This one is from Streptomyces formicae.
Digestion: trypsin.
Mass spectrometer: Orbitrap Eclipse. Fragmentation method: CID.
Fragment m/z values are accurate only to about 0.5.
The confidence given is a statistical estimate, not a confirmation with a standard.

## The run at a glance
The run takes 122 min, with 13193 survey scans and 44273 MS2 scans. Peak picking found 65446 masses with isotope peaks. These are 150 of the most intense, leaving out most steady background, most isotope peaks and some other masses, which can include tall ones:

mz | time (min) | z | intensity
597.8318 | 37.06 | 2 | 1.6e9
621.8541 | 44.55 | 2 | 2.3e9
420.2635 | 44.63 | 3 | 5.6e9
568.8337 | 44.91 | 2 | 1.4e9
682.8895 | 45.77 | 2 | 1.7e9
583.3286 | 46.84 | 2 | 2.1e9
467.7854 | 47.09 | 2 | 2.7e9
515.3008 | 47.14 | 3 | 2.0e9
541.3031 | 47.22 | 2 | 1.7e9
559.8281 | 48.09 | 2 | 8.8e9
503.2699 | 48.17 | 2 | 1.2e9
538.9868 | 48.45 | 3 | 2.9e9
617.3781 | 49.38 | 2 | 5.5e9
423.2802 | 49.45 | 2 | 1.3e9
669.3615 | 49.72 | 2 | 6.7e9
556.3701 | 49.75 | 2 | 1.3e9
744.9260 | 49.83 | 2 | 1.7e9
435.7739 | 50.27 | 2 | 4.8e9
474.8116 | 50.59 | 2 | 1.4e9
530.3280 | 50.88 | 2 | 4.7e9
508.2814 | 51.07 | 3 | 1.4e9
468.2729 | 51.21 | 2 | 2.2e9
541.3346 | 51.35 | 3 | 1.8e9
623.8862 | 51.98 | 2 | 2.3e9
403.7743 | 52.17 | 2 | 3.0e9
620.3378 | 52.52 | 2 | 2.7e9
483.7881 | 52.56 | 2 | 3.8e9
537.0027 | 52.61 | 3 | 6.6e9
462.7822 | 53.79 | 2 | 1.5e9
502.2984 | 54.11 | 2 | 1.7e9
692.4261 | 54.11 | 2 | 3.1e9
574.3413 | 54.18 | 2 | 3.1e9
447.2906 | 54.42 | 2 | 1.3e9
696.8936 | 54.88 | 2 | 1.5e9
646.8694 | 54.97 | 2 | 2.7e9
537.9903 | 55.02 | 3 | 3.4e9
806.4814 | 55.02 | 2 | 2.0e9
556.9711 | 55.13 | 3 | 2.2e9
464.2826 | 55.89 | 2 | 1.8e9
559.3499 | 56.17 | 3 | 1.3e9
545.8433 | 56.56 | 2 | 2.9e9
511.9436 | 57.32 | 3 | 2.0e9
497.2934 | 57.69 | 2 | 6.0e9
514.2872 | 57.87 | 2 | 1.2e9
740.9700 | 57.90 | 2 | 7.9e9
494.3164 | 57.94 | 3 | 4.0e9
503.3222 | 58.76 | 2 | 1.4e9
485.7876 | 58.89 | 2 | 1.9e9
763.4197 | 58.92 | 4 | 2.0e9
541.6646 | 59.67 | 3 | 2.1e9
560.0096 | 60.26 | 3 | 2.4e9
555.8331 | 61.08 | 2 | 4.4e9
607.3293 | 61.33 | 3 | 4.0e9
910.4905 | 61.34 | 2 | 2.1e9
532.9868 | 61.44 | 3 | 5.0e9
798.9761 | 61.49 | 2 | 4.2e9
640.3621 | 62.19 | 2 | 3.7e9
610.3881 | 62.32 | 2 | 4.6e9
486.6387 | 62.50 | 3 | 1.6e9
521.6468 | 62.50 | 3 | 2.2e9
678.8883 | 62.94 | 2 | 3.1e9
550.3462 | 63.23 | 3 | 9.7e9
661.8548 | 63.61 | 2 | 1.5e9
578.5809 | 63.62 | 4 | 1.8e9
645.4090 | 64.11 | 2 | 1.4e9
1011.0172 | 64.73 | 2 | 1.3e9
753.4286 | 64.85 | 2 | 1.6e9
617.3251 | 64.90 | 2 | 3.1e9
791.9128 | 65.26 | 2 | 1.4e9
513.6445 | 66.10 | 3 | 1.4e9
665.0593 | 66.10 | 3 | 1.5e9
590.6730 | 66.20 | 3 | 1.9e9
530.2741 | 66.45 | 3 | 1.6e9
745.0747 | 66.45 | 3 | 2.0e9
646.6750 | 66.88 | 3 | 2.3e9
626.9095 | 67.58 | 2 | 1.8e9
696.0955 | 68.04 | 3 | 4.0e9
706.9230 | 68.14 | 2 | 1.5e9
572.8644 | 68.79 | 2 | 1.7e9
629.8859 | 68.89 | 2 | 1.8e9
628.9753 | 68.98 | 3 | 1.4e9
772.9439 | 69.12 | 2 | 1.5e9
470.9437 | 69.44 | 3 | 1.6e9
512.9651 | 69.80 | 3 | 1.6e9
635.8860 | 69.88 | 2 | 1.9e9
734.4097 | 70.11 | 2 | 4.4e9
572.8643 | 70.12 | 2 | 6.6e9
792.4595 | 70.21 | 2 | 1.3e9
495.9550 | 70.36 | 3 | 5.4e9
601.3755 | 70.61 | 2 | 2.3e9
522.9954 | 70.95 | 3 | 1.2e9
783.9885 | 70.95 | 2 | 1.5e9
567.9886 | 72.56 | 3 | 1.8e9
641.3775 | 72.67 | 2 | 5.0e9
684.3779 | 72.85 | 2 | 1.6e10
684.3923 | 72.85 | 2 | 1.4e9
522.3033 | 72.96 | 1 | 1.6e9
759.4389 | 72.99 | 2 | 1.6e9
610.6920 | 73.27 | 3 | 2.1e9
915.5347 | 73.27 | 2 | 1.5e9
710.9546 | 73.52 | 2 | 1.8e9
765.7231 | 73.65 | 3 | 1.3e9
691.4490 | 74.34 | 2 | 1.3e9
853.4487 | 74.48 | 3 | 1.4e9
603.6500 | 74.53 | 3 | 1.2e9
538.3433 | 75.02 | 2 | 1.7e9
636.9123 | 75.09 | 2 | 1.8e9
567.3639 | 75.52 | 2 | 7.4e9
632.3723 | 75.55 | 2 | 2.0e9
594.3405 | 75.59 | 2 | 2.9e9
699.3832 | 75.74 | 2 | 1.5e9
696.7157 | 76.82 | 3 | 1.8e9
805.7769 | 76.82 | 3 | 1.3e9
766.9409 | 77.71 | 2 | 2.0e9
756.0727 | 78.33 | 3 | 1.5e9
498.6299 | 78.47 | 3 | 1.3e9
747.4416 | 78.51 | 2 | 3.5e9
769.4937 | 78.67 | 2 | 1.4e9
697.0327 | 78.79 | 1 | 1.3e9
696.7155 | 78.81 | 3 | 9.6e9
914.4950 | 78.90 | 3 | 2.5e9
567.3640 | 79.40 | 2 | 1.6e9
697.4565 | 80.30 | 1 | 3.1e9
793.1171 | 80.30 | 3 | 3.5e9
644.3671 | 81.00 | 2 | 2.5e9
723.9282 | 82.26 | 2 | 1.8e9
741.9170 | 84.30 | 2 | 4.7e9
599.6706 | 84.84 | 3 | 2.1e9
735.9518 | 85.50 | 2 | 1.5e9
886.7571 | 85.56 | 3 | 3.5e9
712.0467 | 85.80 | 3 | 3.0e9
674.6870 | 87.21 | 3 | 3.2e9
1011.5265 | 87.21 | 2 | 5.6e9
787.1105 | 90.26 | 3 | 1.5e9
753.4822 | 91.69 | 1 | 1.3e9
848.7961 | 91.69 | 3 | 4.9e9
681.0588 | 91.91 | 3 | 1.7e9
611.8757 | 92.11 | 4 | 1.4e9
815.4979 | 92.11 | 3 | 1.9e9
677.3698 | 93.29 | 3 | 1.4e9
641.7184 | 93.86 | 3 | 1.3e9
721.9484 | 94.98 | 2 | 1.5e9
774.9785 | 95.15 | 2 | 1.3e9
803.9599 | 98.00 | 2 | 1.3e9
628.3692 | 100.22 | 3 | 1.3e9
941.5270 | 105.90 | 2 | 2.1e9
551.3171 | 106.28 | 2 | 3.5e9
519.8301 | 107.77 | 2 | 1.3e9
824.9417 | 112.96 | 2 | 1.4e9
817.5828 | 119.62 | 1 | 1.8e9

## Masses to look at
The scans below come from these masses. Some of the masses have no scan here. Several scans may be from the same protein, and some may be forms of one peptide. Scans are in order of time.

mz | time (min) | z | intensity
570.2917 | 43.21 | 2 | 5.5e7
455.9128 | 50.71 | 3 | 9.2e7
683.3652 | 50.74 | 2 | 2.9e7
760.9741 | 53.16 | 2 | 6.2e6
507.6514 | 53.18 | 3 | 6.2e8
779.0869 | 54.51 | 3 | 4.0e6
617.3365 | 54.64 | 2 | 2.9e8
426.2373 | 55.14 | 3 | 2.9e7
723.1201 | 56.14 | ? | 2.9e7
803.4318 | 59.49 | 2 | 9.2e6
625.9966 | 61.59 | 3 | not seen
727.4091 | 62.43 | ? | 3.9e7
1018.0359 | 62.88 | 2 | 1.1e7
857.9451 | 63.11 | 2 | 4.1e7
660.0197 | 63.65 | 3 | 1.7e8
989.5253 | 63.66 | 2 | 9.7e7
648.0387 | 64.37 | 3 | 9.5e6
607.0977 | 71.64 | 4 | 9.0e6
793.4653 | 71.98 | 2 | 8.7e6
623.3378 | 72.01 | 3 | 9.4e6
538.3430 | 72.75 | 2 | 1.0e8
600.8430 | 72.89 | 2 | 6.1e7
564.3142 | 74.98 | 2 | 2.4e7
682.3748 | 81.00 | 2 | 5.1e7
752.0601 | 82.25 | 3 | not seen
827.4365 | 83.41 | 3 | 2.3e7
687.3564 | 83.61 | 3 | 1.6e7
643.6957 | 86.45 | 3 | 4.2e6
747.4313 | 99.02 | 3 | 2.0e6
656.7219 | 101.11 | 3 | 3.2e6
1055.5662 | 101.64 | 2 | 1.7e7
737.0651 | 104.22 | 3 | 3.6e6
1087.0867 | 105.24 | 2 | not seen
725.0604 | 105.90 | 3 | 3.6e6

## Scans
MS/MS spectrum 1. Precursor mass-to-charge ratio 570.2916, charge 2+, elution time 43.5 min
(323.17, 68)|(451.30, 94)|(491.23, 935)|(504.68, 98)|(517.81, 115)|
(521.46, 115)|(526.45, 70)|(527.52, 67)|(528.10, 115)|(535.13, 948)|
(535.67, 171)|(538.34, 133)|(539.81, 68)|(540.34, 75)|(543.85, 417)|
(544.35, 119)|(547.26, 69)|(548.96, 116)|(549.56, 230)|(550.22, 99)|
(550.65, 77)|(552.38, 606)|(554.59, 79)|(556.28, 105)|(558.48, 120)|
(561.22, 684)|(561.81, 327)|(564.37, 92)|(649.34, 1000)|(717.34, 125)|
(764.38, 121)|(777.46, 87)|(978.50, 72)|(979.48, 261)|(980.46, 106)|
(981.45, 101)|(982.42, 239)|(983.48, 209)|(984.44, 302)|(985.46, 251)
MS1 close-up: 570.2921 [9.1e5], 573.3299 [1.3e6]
Best match: (tmtpro)-ADWSNSR
Est. probability: 80%
Other candidates: other (confidence 20%)
Peaks accounted for:
649.34 y5+
491.23 b2+
764.38 y6+ or b4+
561.22 p-H2O++

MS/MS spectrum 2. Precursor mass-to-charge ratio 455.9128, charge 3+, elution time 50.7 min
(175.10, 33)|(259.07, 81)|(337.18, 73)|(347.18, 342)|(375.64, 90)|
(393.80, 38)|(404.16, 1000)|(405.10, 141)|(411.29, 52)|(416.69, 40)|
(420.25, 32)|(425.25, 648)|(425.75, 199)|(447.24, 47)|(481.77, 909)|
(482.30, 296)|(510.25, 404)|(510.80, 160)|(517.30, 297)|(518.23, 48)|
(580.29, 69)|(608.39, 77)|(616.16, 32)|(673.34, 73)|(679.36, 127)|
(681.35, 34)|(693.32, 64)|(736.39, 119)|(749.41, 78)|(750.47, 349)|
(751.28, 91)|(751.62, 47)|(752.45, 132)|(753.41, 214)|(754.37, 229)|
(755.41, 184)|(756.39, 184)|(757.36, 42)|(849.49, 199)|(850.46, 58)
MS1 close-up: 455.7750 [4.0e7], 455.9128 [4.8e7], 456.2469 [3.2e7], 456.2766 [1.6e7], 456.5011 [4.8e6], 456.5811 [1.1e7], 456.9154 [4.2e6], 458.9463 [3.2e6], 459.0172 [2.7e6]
Best match: NHGTAVIGVIGGDR
Est. probability: 99%
Peaks accounted for:
175.10 y1+
347.18 y3+
404.16 y4+
517.30 y5+
259.07 y5++
673.34 y7+
337.18 y7++
393.80 y8++
580.29 b6+
693.32 b7+
750.47 b8+
375.64 b8++
849.49 b9+
425.25 b9++
481.77 b10++
510.25 b11++
405.10 y4+ M+1
518.23 y5+ M+1
751.28 b8+ M+1
850.46 b9+ M+1

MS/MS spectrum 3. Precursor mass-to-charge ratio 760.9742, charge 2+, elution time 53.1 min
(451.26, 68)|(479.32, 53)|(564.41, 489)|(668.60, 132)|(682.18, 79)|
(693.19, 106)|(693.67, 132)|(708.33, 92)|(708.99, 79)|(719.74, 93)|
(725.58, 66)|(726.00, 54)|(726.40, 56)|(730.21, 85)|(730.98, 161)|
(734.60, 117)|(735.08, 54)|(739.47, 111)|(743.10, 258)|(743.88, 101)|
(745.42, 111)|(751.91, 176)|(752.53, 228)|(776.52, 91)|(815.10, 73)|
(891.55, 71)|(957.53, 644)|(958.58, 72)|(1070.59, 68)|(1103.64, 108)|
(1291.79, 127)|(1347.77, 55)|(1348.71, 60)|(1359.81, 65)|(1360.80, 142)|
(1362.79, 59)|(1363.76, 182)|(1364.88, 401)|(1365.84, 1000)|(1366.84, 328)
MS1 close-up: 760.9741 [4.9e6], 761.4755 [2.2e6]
Best match: (tmtpro)-IGNRPDLK(tmtpro)
Est. probability: 90%
Peaks accounted for:
451.26 y1+
564.41 y2+
776.52 y4+
1103.64 y7+
745.42 b4+
957.53 b6+
479.32 b6++
1070.59 b7+
751.91 p-H2O++
958.58 b6+ M+1

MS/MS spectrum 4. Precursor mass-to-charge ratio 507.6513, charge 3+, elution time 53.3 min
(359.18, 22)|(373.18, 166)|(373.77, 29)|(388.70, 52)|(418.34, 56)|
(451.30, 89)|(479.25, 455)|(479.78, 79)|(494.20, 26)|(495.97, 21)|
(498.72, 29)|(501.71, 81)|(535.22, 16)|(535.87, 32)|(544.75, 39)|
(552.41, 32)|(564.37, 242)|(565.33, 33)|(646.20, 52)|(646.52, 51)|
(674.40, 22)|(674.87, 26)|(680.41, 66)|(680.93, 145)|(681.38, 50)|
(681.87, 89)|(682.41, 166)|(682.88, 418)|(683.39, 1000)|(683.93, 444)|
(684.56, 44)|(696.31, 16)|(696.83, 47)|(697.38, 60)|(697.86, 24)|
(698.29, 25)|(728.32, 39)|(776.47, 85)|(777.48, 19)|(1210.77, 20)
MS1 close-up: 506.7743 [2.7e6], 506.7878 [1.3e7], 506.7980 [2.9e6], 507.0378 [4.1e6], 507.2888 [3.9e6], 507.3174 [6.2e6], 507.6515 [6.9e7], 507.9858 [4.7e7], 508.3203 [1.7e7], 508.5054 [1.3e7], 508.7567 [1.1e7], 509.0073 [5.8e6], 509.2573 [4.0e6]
Same neutral mass as scan 3, at another charge and at about the same time. The peaks in common include that scan's b6++, y1+, y2+ and y4+.
Best match: (tmtpro)-IGNRPDLK(tmtpro)
Est. probability: 99%
Peaks accounted for:
451.30 y1+
564.37 y2+
776.47 y4+
388.70 y4++
552.41 y7++
418.34 b1+
373.18 b4++
479.25 b6++
535.87 b7++
501.71 p-H2O+++
565.33 y2+ M+1
777.48 y4+ M+1

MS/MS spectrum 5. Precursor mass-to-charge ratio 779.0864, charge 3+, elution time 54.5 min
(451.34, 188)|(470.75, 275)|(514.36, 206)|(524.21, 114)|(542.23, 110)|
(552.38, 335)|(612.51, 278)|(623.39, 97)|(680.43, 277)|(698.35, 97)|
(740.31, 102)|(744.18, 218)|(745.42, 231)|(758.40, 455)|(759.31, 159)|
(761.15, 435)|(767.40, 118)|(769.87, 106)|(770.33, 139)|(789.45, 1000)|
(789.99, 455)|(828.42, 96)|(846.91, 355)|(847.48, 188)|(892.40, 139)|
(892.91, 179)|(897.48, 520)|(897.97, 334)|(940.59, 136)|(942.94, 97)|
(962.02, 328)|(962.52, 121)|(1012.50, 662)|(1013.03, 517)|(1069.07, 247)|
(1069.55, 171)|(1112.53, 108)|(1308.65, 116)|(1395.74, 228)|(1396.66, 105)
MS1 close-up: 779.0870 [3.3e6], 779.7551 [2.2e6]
Best match: TPITETDPTRPVSPYGATK(tmtpro)
Est. probability: 99%
Peaks accounted for:
451.34 y1+
552.38 y2+
623.39 y3+
680.43 y4+
940.59 y6+
470.75 y6++
612.51 y9++
789.45 y12++
846.91 y13++
897.48 y14++
962.02 y15++
1012.50 y16++
1069.07 y17++
745.42 y18+++
542.23 b5+
758.40 b7+
1112.53 b10+
1308.65 b12+
1395.74 b13+
698.35 b13++
828.42 b15++
892.91 b17++
942.94 b18++
524.21 b5-H2O+
514.36 y7++ or a5+
759.31 b7+ M+1
1396.66 b13+ M+1

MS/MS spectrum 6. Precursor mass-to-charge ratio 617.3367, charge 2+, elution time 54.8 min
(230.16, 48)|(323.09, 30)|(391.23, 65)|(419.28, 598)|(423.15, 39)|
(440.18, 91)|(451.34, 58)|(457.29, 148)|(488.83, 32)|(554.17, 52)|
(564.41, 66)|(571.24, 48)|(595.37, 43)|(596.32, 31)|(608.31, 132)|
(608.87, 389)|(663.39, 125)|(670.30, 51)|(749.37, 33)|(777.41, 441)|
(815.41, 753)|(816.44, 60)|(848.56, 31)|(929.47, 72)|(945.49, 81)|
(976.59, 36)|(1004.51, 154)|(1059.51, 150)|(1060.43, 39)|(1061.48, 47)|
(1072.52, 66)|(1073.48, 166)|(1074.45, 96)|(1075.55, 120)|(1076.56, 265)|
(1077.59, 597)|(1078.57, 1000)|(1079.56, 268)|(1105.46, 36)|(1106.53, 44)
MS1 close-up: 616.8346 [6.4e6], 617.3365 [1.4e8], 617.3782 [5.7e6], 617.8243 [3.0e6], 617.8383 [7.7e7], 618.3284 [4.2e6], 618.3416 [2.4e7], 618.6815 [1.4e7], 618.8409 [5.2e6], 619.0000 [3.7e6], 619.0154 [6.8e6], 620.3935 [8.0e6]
Best match: (tmtpro)-NPFNPANR
Est. probability: 99%
Peaks accounted for:
457.29 y4+
571.24 y5+
815.41 y7+
419.28 b1+
663.39 b3+
777.41 b4+
945.49 b6+
1059.51 b7+
440.18 y4-NH3+
554.17 y5-NH3+
391.23 a1+
749.37 a4+
608.31 p-H2O++
816.44 y7+ M+1
1060.43 b7+ M+1

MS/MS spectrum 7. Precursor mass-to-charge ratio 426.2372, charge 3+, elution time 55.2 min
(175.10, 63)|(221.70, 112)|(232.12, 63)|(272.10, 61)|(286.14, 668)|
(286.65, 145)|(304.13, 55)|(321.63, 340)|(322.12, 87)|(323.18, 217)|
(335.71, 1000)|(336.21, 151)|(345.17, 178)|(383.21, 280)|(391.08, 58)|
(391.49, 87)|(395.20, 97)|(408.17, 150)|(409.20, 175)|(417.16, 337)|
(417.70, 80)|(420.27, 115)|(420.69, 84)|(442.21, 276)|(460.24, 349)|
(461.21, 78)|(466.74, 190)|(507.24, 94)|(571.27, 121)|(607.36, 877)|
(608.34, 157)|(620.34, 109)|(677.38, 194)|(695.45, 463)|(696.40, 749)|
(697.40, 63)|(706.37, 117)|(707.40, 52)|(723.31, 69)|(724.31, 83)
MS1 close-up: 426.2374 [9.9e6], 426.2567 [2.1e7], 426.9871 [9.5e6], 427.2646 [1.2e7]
Best match: (tmtpro)-HEVFN(deam)LGR
Est. probability: 99%
Peaks accounted for:
175.10 y1+
232.12 y2+
345.17 y3+
460.24 y4+
607.36 y5+
304.13 y5++
706.37 y6+
442.21 b1+
571.27 b2+
286.14 b2++
335.71 b3++
466.74 b5++
409.20 b4++ or y7-H2O++
420.27 p-H2O+++
461.21 y4+ M+1
608.34 y5+ M+1
707.40 y6+ M+1

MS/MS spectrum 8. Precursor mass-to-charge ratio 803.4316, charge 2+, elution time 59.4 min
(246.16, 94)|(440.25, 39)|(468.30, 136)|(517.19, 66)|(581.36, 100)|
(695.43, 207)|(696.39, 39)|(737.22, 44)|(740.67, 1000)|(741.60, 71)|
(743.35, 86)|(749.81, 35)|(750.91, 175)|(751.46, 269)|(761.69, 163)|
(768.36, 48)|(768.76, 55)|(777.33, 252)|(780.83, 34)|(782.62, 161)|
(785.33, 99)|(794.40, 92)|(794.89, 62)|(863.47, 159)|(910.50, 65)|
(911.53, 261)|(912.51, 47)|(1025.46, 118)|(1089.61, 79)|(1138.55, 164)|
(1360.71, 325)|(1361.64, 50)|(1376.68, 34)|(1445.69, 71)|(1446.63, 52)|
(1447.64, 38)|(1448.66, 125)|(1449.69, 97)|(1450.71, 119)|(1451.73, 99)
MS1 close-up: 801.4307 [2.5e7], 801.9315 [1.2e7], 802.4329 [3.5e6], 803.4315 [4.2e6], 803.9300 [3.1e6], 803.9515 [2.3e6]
Best match: (tmtpro)-YLNPAPEGVDAR
Est. probability: 99%
Peaks accounted for:
246.16 y2+
517.19 y5+
743.35 y7+
911.53 y9+
1025.46 y10+
1138.55 y11+
468.30 b1+
581.36 b2+
695.43 b3+
863.47 b5+
1089.61 b7+
1360.71 b10+
440.25 a1+
794.40 p-H2O++
696.39 b3+ M+1
912.51 y9+ M+1
1361.64 b10+ M+1

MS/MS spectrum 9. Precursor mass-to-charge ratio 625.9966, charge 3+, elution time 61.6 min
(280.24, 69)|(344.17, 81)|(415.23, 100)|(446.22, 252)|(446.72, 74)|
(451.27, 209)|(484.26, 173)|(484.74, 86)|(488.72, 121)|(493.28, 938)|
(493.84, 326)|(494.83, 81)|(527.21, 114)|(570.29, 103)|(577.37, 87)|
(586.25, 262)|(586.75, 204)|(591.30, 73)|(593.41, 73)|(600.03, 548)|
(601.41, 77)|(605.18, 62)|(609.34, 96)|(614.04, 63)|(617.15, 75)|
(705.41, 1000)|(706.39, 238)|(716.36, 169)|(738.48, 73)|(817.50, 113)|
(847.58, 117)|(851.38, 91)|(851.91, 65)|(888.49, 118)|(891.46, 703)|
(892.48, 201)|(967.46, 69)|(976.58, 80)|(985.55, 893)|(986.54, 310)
Best match: (tmtpro)-GNTQWPATGTFVHR
Est. probability: 99%
Peaks accounted for:
716.36 y6+
817.50 y7+
888.49 y8+
985.55 y9+
493.28 y9++
586.25 y10++
577.37 b3+
705.41 b4+
891.46 b5+
446.22 b5++
609.34 b9++
851.38 b13++
967.46 y9-H2O+
484.26 y9-H2O++
706.39 b4+ M+1
892.48 b5+ M+1
986.54 y9+ M+1

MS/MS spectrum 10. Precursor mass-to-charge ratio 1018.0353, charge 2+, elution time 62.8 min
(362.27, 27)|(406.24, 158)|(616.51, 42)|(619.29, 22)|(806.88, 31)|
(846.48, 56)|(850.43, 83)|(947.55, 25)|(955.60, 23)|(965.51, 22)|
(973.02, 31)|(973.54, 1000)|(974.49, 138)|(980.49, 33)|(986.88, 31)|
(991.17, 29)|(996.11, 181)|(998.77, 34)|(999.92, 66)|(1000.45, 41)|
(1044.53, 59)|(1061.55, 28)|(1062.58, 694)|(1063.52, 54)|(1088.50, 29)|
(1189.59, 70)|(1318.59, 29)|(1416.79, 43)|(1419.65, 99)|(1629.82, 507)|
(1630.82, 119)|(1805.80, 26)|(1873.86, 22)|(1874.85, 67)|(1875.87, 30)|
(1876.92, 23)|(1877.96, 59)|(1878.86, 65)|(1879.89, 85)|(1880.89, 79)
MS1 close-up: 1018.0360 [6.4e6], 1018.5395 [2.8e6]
Best match: (tmtpro)-TPITETDPTRPVSPYG
Est. probability: 99%
Peaks accounted for:
619.29 y6+
973.54 y9+
1088.50 y10+
1189.59 y11+
1318.59 y12+
1419.65 y13+
1629.82 y15+
406.24 b1+
616.51 b3+
846.48 b5+
947.55 b6+
1062.58 b7+
1416.79 b10+
850.43 b13++
980.49 b15++
955.60 y9-H2O+
1044.53 b7-H2O+
974.49 y9+ M+1
1063.52 b7+ M+1
1630.82 y15+ M+1

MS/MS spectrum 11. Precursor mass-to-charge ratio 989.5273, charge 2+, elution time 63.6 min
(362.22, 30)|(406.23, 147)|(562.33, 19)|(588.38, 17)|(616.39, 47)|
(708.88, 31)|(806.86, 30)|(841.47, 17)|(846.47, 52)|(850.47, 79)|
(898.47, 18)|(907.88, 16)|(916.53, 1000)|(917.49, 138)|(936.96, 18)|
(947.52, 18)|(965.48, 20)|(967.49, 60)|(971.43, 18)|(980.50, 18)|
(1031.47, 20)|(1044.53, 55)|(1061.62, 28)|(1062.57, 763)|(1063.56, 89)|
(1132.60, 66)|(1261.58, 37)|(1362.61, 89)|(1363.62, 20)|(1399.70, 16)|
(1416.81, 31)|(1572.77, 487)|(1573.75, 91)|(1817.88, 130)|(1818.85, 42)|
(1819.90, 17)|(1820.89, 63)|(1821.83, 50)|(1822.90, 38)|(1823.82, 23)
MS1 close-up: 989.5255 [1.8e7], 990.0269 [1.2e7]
Relative to scan 10, the neutral mass is about 57.02 Da lighter. Shared peaks include scan 10's b1+, b3+, b5+, b6+, b7+, b10+ and b13++. Shifted by that mass: that scan's y6+ to 562.33 (y5+ here), y9+ to 916.53 (y8+ here), y10+ to 1031.47 (y9+ here), y11+ to 1132.60 (y10+ here), y12+ to 1261.58 (y11+ here).
Best match: (tmtpro)-TPITETDPTRPVSPY
Est. probability: 99%
Peaks accounted for:
562.33 y5+
916.53 y8+
1031.47 y9+
1132.60 y10+
1261.58 y11+
1362.61 y12+
1572.77 y14+
406.23 b1+
616.39 b3+
846.47 b5+
947.52 b6+
1062.57 b7+
1416.81 b10+
708.88 b10++
806.86 b12++
850.47 b13++
898.47 y8-H2O+
1044.53 b7-H2O+
1399.70 b10-NH3+
588.38 a3+
917.49 y8+ M+1
1063.56 b7+ M+1
1363.62 y12+ M+1
1573.75 y14+ M+1

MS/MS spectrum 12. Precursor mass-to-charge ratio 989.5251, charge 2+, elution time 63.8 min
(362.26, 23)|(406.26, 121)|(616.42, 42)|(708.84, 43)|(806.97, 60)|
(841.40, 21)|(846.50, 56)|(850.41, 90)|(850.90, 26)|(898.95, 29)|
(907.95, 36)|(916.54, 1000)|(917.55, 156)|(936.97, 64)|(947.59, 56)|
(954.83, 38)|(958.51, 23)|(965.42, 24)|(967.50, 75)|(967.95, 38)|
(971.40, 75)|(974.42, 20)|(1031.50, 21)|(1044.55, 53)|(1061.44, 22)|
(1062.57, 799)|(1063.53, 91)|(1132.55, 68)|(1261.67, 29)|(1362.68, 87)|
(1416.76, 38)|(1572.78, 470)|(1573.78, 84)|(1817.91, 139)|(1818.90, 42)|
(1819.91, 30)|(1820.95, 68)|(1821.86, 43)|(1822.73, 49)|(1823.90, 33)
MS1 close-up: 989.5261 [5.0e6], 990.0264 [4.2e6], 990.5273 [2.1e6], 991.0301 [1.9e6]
The same precursor as scan 11 and at about the same time. Recurring here: that scan's b12++, b13++, y8+, y9+, y10+, y11+, y12+ and y14+.
Best match: (tmtpro)-TPITETDPTRPVSPY
Est. probability: 99%
Peaks accounted for:
916.54 y8+
1031.50 y9+
1132.55 y10+
1261.67 y11+
1362.68 y12+
1572.78 y14+
406.26 b1+
616.42 b3+
846.50 b5+
947.59 b6+
1062.57 b7+
1416.76 b10+
806.97 b12++
850.41 b13++
898.95 b14++
1044.55 b7-H2O+
917.55 y8+ M+1
1063.53 b7+ M+1
1573.78 y14+ M+1

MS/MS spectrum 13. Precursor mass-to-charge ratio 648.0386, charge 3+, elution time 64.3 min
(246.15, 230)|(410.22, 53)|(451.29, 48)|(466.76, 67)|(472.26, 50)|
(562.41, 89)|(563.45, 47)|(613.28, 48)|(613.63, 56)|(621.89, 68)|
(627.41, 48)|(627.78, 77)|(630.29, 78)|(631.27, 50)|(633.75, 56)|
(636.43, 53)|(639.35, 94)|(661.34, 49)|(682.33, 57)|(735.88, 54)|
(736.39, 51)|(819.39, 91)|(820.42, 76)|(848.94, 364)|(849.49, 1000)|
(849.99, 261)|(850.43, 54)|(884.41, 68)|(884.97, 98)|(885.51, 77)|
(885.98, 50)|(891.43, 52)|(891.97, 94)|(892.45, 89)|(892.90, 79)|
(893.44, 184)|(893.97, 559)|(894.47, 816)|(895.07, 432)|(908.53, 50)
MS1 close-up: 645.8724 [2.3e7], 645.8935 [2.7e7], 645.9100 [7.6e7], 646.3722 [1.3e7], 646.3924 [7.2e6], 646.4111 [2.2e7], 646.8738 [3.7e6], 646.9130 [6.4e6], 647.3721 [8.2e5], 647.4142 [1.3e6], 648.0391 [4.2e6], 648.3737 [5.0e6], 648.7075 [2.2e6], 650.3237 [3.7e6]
Best match: (tmtpro)-GAEQELIVVARPEAR
Est. probability: 90%
Peaks accounted for:
246.15 y2+
472.26 y4+
819.39 b5+
735.88 b11++
848.94 b13++
884.97 b14++
562.41 b3+ or y10++

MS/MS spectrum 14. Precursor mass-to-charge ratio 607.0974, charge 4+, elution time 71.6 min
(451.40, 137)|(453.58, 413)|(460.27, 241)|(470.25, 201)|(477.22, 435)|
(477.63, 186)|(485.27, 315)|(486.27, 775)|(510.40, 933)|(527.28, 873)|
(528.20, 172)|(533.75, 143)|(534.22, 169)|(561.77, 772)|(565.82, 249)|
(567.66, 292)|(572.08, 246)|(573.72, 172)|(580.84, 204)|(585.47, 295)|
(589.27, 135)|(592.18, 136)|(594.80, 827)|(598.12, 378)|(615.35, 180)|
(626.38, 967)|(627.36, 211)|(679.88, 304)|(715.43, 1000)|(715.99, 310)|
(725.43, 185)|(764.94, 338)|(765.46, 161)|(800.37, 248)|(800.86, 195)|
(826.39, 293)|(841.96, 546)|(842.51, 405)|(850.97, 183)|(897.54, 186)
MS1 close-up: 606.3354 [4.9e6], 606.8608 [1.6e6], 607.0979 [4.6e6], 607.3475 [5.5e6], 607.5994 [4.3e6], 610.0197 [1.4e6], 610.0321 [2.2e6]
Best match: (tmtpro)-TK(tmtpro)YEVEAVATVVGGHTR
Est. probability: 99%
Peaks accounted for:
470.25 y4+
527.28 y5+
626.38 y6+
725.43 y7+
826.39 y8+
897.54 y9+
534.22 y11++
565.82 b4++
615.35 b5++
679.88 b6++
715.43 b7++
764.94 b8++
800.37 b9++
850.97 b10++
528.20 y5+ M+1
627.36 y6+ M+1

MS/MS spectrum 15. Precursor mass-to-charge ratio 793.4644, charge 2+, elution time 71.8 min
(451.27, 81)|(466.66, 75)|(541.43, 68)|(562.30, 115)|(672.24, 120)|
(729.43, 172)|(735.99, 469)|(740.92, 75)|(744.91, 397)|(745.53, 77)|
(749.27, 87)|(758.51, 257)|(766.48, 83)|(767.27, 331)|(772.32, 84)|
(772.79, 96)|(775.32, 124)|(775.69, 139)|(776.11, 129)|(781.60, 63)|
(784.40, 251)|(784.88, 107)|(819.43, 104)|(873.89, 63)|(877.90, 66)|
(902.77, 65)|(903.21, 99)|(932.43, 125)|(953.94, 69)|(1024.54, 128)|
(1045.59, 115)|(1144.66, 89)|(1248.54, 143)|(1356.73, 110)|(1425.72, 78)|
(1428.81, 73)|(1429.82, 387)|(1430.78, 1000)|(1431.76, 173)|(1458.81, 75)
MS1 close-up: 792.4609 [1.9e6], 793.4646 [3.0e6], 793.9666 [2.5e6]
Best match: (tmtpro)-GAEQELIVVARP
Est. probability: 99%
Peaks accounted for:
541.43 y5+
767.27 y7+
1024.54 y9+
562.30 b3+
819.43 b5+
932.43 b6+
1045.59 b7+
1144.66 b8+
735.99 b11++
672.24 b4-H2O+
784.40 p-H2O++

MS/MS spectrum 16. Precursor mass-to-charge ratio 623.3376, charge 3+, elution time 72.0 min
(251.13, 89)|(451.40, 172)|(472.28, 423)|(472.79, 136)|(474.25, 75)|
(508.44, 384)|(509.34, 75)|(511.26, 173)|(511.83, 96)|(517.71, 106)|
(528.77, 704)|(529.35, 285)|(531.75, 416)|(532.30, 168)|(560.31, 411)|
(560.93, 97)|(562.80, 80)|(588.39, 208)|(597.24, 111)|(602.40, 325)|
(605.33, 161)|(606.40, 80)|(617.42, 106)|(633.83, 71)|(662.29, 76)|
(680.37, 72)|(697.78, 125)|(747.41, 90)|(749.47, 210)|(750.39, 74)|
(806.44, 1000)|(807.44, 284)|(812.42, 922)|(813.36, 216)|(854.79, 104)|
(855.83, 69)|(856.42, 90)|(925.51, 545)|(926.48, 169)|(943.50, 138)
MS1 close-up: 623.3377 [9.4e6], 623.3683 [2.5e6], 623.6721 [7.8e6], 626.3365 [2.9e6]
Best match: (tmtpro)-ASYADLHGFGAVSLR
Est. probability: 99%
Peaks accounted for:
474.25 y4+
602.40 y6+
749.47 y7+
806.44 y8+
943.50 y9+
472.28 y9++
528.77 y10++
812.42 b5+
925.51 b6+
531.75 b7++
560.31 b8++
633.83 b9++
662.29 b10++
697.78 b11++
680.37 b4-NH3+
617.42 p-H2O+++
750.39 y7+ M+1
807.44 y8+ M+1
813.36 b5+ M+1
926.48 b6+ M+1

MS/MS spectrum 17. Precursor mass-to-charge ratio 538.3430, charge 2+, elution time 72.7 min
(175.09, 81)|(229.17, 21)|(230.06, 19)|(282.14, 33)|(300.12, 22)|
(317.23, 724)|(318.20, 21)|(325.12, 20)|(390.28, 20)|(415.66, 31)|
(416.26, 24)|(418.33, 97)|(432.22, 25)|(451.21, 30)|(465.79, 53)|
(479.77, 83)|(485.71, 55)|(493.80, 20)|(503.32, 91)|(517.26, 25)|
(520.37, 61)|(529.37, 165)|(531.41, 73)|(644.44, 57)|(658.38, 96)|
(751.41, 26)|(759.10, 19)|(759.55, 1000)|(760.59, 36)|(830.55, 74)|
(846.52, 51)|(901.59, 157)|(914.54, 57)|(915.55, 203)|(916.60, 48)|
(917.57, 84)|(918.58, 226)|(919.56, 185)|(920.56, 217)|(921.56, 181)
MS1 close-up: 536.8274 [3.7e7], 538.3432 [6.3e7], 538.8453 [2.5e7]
Best match: (tmtpro)-LLLDAAR
Est. probability: 30%
Other candidates: (tmtpro)-LLIDAAR (confidence 30%); (tmtpro)-LIIDAAR (confidence 30%)
These differ only by I and L, which have the same mass.
Peaks accounted for, taking the likeliest candidate:
175.09 y1+
317.23 y3+
432.22 y4+
658.38 y6+
418.33 b1+
531.41 b2+
644.44 b3+
759.55 b4+
830.55 b5+
901.59 b6+
229.17 y2-NH3+
300.12 y3-NH3+
390.28 a1+
503.32 a2+
529.37 p-H2O++
760.59 b4+ M+1

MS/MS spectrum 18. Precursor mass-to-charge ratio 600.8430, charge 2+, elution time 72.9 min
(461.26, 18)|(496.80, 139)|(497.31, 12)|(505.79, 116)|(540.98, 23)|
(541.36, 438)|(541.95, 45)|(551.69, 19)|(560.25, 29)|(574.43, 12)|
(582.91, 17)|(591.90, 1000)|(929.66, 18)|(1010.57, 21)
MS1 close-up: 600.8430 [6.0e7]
Best match: (tmtpro)-IVFSSTAAT
Est. probability: 50%
Other candidates: (tmtpro)-LVFSSTAAT (confidence 10%); other (confidence 40%)
These differ only by I and L, which have the same mass.
Peaks accounted for, taking the likeliest candidate:
1010.57 b7+
591.90 p-H2O++

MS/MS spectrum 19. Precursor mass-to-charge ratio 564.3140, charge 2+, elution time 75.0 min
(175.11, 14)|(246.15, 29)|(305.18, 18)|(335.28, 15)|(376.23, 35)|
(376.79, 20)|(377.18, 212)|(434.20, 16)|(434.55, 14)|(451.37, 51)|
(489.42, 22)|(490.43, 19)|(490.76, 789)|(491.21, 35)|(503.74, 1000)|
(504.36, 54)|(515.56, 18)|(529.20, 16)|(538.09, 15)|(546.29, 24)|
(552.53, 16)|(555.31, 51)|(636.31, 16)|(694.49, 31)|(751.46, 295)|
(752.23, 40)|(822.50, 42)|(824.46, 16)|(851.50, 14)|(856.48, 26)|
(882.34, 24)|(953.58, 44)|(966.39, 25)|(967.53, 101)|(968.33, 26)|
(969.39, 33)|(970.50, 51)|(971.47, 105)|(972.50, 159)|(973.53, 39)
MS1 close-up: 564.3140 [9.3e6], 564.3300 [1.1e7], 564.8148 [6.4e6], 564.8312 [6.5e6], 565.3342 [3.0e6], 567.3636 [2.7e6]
Best match: (tmtpro)-ALFDAMR
Est. probability: 99%
Peaks accounted for:
175.11 y1+
377.18 y3+
376.23 b1+
489.42 b2+
751.46 b4+
822.50 b5+
953.58 b6+
555.31 p-H2O++

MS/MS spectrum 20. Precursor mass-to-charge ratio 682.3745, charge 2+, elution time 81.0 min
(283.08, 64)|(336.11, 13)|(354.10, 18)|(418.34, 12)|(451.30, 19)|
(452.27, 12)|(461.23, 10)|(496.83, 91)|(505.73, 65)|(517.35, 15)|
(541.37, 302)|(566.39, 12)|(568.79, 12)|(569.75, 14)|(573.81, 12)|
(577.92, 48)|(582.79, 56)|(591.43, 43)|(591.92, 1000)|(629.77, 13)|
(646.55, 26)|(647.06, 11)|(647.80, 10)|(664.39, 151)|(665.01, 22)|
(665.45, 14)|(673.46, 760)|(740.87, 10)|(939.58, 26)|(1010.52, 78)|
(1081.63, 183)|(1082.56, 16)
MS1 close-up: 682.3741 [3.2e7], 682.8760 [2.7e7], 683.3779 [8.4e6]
Best match: (tmtpro)-IVFSSTAATY
Est. probability: 80%
Other candidates: (tmtpro)-LVFSSTAATY (confidence 15%)
These differ only by I and L, which have the same mass.
Peaks accounted for, taking the likeliest candidate:
283.08 y2+
354.10 y3+
517.35 b2+
664.39 b3+
939.58 b6+
1010.52 b7+
1081.63 b8+
646.55 b3-H2O+
673.46 p-H2O++
1082.56 b8+ M+1

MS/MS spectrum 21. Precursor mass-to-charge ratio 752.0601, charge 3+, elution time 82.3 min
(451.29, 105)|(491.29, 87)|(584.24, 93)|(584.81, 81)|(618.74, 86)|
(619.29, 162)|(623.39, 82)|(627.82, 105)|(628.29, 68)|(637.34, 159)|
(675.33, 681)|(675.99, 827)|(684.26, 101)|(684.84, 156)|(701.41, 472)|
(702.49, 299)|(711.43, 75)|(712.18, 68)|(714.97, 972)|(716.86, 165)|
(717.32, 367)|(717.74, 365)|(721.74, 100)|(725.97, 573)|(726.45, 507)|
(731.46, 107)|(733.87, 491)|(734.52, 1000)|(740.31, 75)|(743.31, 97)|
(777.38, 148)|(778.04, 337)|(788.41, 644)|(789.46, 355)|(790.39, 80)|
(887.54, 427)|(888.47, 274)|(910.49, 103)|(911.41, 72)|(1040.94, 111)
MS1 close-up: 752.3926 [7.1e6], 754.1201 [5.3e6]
Best match: (tmtpro)-FC(cam)AGGIAGESIVSPGC(cam)VIR
Est. probability: 90%
Peaks accounted for:
701.41 y6+
788.41 y7+
887.54 y8+
637.34 y12++
740.31 b4+
910.49 b6+
627.82 b10++
684.84 b11++
733.87 b12++
1040.94 b18++
675.33 b11-H2O++
584.24 b9++ or a2+
777.38 b13++ or y16-H2O++
789.46 y7+ M+1
888.47 y8+ M+1
911.41 b6+ M+1

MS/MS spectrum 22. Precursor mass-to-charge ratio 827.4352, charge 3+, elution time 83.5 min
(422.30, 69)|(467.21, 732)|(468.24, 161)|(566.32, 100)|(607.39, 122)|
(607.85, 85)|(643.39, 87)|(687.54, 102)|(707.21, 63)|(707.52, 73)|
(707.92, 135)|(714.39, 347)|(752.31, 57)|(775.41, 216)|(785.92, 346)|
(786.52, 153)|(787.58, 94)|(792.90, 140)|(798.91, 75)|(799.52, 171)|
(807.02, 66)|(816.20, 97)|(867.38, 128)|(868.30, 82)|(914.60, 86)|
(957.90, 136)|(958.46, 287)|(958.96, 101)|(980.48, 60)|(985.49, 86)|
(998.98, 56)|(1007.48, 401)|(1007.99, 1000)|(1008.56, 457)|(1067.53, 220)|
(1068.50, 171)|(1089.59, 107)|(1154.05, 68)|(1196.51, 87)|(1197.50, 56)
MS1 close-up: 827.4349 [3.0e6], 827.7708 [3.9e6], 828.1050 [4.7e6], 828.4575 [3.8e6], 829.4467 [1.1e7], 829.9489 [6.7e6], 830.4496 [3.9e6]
Best match: (tmtpro)-GILVVGAAGNGAESLDDAVYER
Est. probability: 99%
Peaks accounted for:
467.21 y3+
566.32 y4+
752.31 y6+
867.38 y7+
980.48 y8+
1067.53 y9+
1196.51 y10+
687.54 b4+
786.52 b5+
422.30 b6++
914.60 b7+
607.39 b11++
707.52 b13++
958.46 b18++
1007.99 b19++
468.24 y3+ M+1
787.58 b5+ M+1
868.30 y7+ M+1
1068.50 y9+ M+1
1197.50 y10+ M+1

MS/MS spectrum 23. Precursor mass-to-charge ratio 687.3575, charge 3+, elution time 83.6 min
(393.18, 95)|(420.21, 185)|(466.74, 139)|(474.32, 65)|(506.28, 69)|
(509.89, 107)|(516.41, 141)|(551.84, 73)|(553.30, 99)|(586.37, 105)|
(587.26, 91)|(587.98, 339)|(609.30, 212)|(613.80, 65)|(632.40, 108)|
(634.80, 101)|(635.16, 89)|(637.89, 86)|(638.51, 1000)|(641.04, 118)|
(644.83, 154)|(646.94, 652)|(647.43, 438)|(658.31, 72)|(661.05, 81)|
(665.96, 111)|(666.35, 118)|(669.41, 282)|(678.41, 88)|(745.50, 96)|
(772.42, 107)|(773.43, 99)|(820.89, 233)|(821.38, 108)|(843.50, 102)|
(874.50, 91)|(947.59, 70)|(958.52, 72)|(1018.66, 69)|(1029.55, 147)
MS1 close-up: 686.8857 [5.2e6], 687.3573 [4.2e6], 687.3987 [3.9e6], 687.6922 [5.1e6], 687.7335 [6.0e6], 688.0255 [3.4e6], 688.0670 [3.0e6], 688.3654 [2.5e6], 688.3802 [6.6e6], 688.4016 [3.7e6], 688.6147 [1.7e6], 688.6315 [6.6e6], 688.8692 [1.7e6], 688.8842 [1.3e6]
Best match: (tmtpro)-DLHDM(ox)VADAWALVQR
Est. probability: 99%
Peaks accounted for:
586.37 y5+
772.42 y6+
843.50 y7+
958.52 y8+
1029.55 y9+
638.51 y11++
420.21 b1+
393.18 b4++
466.74 b5++
516.41 b6++
551.84 b7++
609.30 b8++
644.83 b9++
506.28 y9-H2O++
820.89 y14++ or b12-H2O++

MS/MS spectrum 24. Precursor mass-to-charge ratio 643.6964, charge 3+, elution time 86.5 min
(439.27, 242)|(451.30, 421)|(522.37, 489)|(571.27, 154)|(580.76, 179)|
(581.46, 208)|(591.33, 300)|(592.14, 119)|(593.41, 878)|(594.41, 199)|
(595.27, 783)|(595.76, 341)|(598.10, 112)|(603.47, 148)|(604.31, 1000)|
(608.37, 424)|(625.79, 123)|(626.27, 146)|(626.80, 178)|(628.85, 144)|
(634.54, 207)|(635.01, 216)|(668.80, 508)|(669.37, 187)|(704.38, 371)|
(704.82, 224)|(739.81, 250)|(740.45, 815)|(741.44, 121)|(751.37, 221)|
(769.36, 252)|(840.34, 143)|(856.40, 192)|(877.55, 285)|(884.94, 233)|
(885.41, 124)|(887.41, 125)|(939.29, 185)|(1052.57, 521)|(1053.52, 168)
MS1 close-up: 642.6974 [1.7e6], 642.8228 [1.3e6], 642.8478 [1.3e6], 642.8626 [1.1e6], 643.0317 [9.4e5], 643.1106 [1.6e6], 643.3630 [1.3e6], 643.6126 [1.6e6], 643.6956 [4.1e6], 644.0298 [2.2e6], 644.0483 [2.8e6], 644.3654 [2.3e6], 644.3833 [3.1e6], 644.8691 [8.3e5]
Best match: (tmtpro)-DSFDAVLHFAAK(tmtpro)
Est. probability: 99%
Peaks accounted for:
451.30 y1+
522.37 y2+
593.41 y3+
740.45 y4+
877.55 y5+
439.27 y5++
580.76 y8++
769.36 b4+
840.34 b5+
1052.57 b7+
595.27 b8++
668.80 b9++
704.38 b10++
739.81 b11++
751.37 b4-H2O+
626.27 a3+
594.41 y3+ M+1
741.44 y4+ M+1
1053.52 b7+ M+1

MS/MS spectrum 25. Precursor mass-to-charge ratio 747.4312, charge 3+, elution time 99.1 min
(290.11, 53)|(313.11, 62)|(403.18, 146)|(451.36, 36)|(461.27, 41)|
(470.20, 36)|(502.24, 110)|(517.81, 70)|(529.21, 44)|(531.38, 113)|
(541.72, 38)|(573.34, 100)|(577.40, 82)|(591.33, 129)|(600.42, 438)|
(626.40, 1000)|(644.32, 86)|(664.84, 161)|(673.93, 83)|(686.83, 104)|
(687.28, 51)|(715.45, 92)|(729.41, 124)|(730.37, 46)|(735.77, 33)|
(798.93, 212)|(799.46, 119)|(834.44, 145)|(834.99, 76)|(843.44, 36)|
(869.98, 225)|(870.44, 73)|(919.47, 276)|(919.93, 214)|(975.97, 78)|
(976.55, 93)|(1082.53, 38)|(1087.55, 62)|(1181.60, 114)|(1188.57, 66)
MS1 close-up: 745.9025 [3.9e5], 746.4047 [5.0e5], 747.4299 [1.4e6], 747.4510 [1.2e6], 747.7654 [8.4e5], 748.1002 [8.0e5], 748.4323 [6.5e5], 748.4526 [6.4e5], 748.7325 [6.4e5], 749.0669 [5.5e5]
Best match: (tmtpro)-LLPPLTITDEQAAAVLDR
Est. probability: 50%
Other candidates: (tmtpro)-LLPPLTLTDEQAAAVLDR (confidence 50%)
These differ only by I and L, which have the same mass.
Peaks accounted for, taking the likeliest candidate:
290.11 y2+
403.18 y3+
502.24 y4+
573.34 y5+
644.32 y6+
715.45 y7+
843.44 y8+
1087.55 y10+
1188.57 y11+
531.38 b2+
577.40 b8++
798.93 b12++
834.44 b13++
869.98 b14++
919.47 b15++
976.55 b16++
600.42 a3+

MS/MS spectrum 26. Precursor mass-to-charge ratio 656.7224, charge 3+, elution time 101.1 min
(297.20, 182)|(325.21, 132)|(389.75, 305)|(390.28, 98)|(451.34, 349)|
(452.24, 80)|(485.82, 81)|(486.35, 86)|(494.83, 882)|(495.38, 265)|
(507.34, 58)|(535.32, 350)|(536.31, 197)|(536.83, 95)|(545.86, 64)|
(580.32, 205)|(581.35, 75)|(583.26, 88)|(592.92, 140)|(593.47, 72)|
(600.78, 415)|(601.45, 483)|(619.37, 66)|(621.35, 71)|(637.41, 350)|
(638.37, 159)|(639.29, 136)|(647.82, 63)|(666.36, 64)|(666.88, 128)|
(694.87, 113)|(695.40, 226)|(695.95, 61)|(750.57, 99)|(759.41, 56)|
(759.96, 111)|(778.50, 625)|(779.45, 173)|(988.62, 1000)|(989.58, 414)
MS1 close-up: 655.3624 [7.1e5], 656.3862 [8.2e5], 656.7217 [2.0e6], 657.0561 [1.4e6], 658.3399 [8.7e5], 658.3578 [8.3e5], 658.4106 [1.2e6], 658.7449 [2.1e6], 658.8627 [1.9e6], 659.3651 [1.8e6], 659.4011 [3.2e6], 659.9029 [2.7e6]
Best match: (tmtpro)-GDLLATLTELGEK(tmtpro)
Est. probability: 90%
Peaks accounted for:
451.34 y1+
580.32 y2+
637.41 y3+
750.57 y4+
988.62 b7+
494.83 b7++
666.88 b10++
695.40 b11++
759.41 b12++
619.37 y3-H2O+
485.82 b7-H2O++
600.78 b9-H2O++
452.24 y1+ M+1
581.35 y2+ M+1
638.37 y3+ M+1
989.58 b7+ M+1

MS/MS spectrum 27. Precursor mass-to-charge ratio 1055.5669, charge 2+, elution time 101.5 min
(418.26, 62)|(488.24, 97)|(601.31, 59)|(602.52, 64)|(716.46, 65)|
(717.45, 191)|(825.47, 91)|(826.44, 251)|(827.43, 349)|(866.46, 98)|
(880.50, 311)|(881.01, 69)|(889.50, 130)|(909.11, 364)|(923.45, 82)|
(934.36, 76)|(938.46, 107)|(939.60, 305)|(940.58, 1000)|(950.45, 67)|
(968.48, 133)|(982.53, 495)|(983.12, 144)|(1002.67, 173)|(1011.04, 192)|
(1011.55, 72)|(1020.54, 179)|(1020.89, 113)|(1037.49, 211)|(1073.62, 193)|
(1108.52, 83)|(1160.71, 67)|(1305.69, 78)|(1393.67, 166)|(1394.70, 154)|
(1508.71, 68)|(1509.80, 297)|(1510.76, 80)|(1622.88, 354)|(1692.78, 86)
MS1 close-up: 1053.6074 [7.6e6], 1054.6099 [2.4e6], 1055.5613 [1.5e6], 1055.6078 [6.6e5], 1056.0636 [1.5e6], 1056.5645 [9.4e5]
Best match: (tmtpro)-LAIDTALASYADLHGFGA
Est. probability: 90%
Peaks accounted for:
488.24 y5+
601.31 y6+
716.46 y7+
950.45 y9+
1037.49 y10+
1108.52 y11+
1393.67 y14+
1508.71 y15+
1692.78 y17+
418.26 b1+
717.45 b4+
889.50 b6+
1002.67 b7+
1073.62 b8+
1160.71 b9+
1509.80 b12+
1622.88 b13+
880.50 b14++
909.11 b15++
982.53 b16++
1011.04 b17++
1305.69 b10-H2O+
1510.76 b12+ M+1

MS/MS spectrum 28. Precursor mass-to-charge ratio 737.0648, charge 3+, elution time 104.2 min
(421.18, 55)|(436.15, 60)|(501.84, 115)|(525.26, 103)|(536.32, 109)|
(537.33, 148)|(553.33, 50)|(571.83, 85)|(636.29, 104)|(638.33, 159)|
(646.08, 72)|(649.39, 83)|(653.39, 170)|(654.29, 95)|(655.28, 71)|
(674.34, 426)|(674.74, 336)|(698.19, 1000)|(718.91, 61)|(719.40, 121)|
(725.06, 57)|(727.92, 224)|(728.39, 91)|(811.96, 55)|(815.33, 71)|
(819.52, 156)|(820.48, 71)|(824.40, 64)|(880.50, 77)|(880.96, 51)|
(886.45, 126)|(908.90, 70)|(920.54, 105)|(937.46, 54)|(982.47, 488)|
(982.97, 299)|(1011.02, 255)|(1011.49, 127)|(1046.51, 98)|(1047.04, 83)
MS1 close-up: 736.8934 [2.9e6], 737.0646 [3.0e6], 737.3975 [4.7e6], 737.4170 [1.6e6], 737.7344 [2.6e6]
Against scan 27, the neutral mass is about 99.05 Da heavier. The peaks in common include scan 27's b14++, b15++, b16++ and b17++. Shifted by that mass: scan 27's y7+ to 815.33 (y8+ here).
Best match: (tmtpro)-LAIDTALASYADLHGFGAV
Est. probability: 90%
Peaks accounted for:
815.33 y8+
886.45 y9+
525.26 y10++
698.19 b11++
811.96 b13++
880.50 b14++
908.90 b15++
982.47 b16++
1011.02 b17++
1046.51 b18++
571.83 b9-H2O++
653.39 b10-H2O++

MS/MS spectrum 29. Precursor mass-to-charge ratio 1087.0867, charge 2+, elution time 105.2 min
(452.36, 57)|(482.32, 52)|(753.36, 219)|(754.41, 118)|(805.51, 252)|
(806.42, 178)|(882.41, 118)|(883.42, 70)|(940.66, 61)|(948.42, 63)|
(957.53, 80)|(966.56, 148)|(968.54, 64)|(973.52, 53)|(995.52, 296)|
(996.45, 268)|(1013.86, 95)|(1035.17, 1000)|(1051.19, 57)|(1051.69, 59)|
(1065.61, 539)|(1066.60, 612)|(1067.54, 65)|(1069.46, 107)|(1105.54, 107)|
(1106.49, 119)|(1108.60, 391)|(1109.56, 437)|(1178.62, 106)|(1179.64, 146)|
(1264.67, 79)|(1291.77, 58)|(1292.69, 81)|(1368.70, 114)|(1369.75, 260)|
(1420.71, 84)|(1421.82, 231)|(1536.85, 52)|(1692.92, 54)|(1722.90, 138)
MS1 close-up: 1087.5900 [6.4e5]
Best match: (tmtpro)-FWDELLPYPPELPPR
Est. probability: 99%
Peaks accounted for:
482.32 y4+
805.51 y7+
968.54 y8+
1065.61 y9+
1178.62 y10+
1291.77 y11+
1420.71 y12+
452.36 b1+
753.36 b3+
882.41 b4+
995.52 b5+
1108.60 b6+
1368.70 b8+
754.41 b3+ M+1
883.42 b4+ M+1

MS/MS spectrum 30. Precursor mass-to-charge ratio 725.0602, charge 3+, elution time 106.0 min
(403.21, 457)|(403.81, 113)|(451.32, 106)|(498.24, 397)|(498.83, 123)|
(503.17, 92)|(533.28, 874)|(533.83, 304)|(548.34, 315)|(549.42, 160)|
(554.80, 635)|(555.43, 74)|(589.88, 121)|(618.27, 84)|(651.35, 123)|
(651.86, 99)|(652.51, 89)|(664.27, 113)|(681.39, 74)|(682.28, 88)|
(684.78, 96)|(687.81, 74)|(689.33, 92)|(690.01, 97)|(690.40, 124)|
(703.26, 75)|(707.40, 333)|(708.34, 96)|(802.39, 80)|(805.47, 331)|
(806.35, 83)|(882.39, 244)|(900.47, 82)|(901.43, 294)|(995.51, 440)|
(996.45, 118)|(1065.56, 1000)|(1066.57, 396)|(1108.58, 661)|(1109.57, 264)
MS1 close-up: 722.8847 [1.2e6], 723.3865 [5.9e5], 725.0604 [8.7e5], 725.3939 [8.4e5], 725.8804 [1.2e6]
The same neutral mass as scan 29, at another charge. The peaks in common include scan 29's b4+, b5+, b6+, y7+ and y9+.
Best match: (tmtpro)-FWDELLPYPPELPPR
Est. probability: 90%
Peaks accounted for:
708.34 y6+
805.47 y7+
403.21 y7++
1065.56 y9+
533.28 y9++
589.88 y10++
882.39 b4+
995.51 b5+
1108.58 b6+
554.80 b6++
684.78 b8++
690.40 y6-H2O+
806.35 y7+ M+1
996.45 b5+ M+1
1066.57 y9+ M+1
1109.57 b6+ M+1

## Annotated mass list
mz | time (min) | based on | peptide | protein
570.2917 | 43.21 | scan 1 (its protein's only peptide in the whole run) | (tmtpro)-ADWSNSR (uncertain) | Mycothiol-dependent maleylpyruvate isomerase metal-binding domain-containing protein (A0A291QAF0), if the peptide is right (rests on one peptide)
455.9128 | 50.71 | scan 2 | NHGTAVIGVIGGDR | Putative serine protease (A0A291Q463)
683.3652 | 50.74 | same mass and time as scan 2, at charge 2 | NHGTAVIGVIGGDR | Putative serine protease (A0A291Q463)
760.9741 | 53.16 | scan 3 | (tmtpro)-IGNRPDLK(tmtpro) | Putative serine protease (A0A291Q463)
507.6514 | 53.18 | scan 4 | (tmtpro)-IGNRPDLK(tmtpro) | Putative serine protease (A0A291Q463)
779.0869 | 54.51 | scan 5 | TPITETDPTRPVSPYGATK(tmtpro) | UDP-glucose 4-epimerase (A0A291Q2J6)
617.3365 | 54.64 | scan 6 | (tmtpro)-NPFNPANR | Putative serine protease (A0A291Q463)
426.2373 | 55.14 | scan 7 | (tmtpro)-HEVFN(deam)LGR | UDP-glucose 4-epimerase (A0A291Q2J6)
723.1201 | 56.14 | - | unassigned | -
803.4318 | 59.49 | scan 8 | (tmtpro)-YLNPAPEGVDAR | Putative serine protease (A0A291Q463)
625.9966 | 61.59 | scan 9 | (tmtpro)-GNTQWPATGTFVHR | TsaA-like domain-containing protein (A0A291QL36)
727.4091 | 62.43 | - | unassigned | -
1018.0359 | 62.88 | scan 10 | (tmtpro)-TPITETDPTRPVSPYG | UDP-glucose 4-epimerase (A0A291Q2J6)
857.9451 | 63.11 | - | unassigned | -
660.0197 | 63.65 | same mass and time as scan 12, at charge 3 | (tmtpro)-TPITETDPTRPVSPY | UDP-glucose 4-epimerase (A0A291Q2J6)
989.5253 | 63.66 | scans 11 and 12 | (tmtpro)-TPITETDPTRPVSPY | UDP-glucose 4-epimerase (A0A291Q2J6)
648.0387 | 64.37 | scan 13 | (tmtpro)-GAEQELIVVARPEAR | Putative serine protease (A0A291Q463)
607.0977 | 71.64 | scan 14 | (tmtpro)-TK(tmtpro)YEVEAVATVVGGHTR | TsaA-like domain-containing protein (A0A291QL36)
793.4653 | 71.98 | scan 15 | (tmtpro)-GAEQELIVVARP | Putative serine protease (A0A291Q463)
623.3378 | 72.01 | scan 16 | (tmtpro)-ASYADLHGFGAVSLR | UDP-glucose 4-epimerase (A0A291Q2J6)
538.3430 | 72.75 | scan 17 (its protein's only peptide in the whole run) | (tmtpro)-LLLDAAR (I or L uncertain) | Cysteine desulfurase (A0A291Q5T6) (rests on one peptide)
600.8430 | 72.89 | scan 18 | (tmtpro)-IVFSSTAAT (only a guess) | UDP-glucose 4-epimerase (A0A291Q2J6), if the peptide is right
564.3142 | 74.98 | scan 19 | (tmtpro)-ALFDAMR | UDP-glucose 4-epimerase (A0A291Q2J6)
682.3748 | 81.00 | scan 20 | (tmtpro)-IVFSSTAATY (I or L uncertain) | UDP-glucose 4-epimerase (A0A291Q2J6)
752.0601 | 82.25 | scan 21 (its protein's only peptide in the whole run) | (tmtpro)-FC(cam)AGGIAGESIVSPGC(cam)VIR | glgC (rests on one peptide)
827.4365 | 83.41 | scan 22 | (tmtpro)-GILVVGAAGNGAESLDDAVYER | Putative serine protease (A0A291Q463)
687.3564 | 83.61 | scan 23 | (tmtpro)-DLHDM(ox)VADAWALVQR | UDP-glucose 4-epimerase (A0A291Q2J6)
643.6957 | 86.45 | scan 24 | (tmtpro)-DSFDAVLHFAAK(tmtpro) | UDP-glucose 4-epimerase (A0A291Q2J6)
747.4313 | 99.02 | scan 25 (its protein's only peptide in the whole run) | (tmtpro)-LLPPLTITDEQAAAVLDR (I or L uncertain) | Diaminobutyrate--2-oxoglutarate transaminase (A0A291QHI8) (rests on one peptide)
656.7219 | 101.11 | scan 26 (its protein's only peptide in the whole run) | (tmtpro)-GDLLATLTELGEK(tmtpro) | Transcriptional regulator, TetR family (A0A291QH71) (rests on one peptide)
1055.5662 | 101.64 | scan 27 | (tmtpro)-LAIDTALASYADLHGFGA | UDP-glucose 4-epimerase (A0A291Q2J6)
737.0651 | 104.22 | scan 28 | (tmtpro)-LAIDTALASYADLHGFGAV | UDP-glucose 4-epimerase (A0A291Q2J6)
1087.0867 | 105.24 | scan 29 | (tmtpro)-FWDELLPYPPELPPR | Putative serine protease (A0A291Q463)
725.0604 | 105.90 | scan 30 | (tmtpro)-FWDELLPYPPELPPR | Putative serine protease (A0A291Q463)

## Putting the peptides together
- Scans 2, 3, 4, 6, 8, 13, 15, 22, 29 and 30: 8 peptides of Putative serine protease (KY5_1493, A0A291Q463). These scans cover residues 27-41, 170-181, 230-243, 326-347, 358-365, 495-502 and 521-535 of its 585 residues.
- Scans 5, 7, 10, 11, 12, 16, 19, 20, 23, 24, 27 and 28: 11 peptides of UDP-glucose 4-epimerase (KY5_0697c, A0A291Q2J6). These scans cover residues 63-74, 97-103, 110-119, 125-165, 241-248 and 302-316 of its 317 residues. Scan 18 may belong here too.
- Scans 9 and 14: 2 peptides of TsaA-like domain-containing protein (KY5_7260, A0A291QL36). These scans cover residues 2-18 and 74-87 of its 160 residues.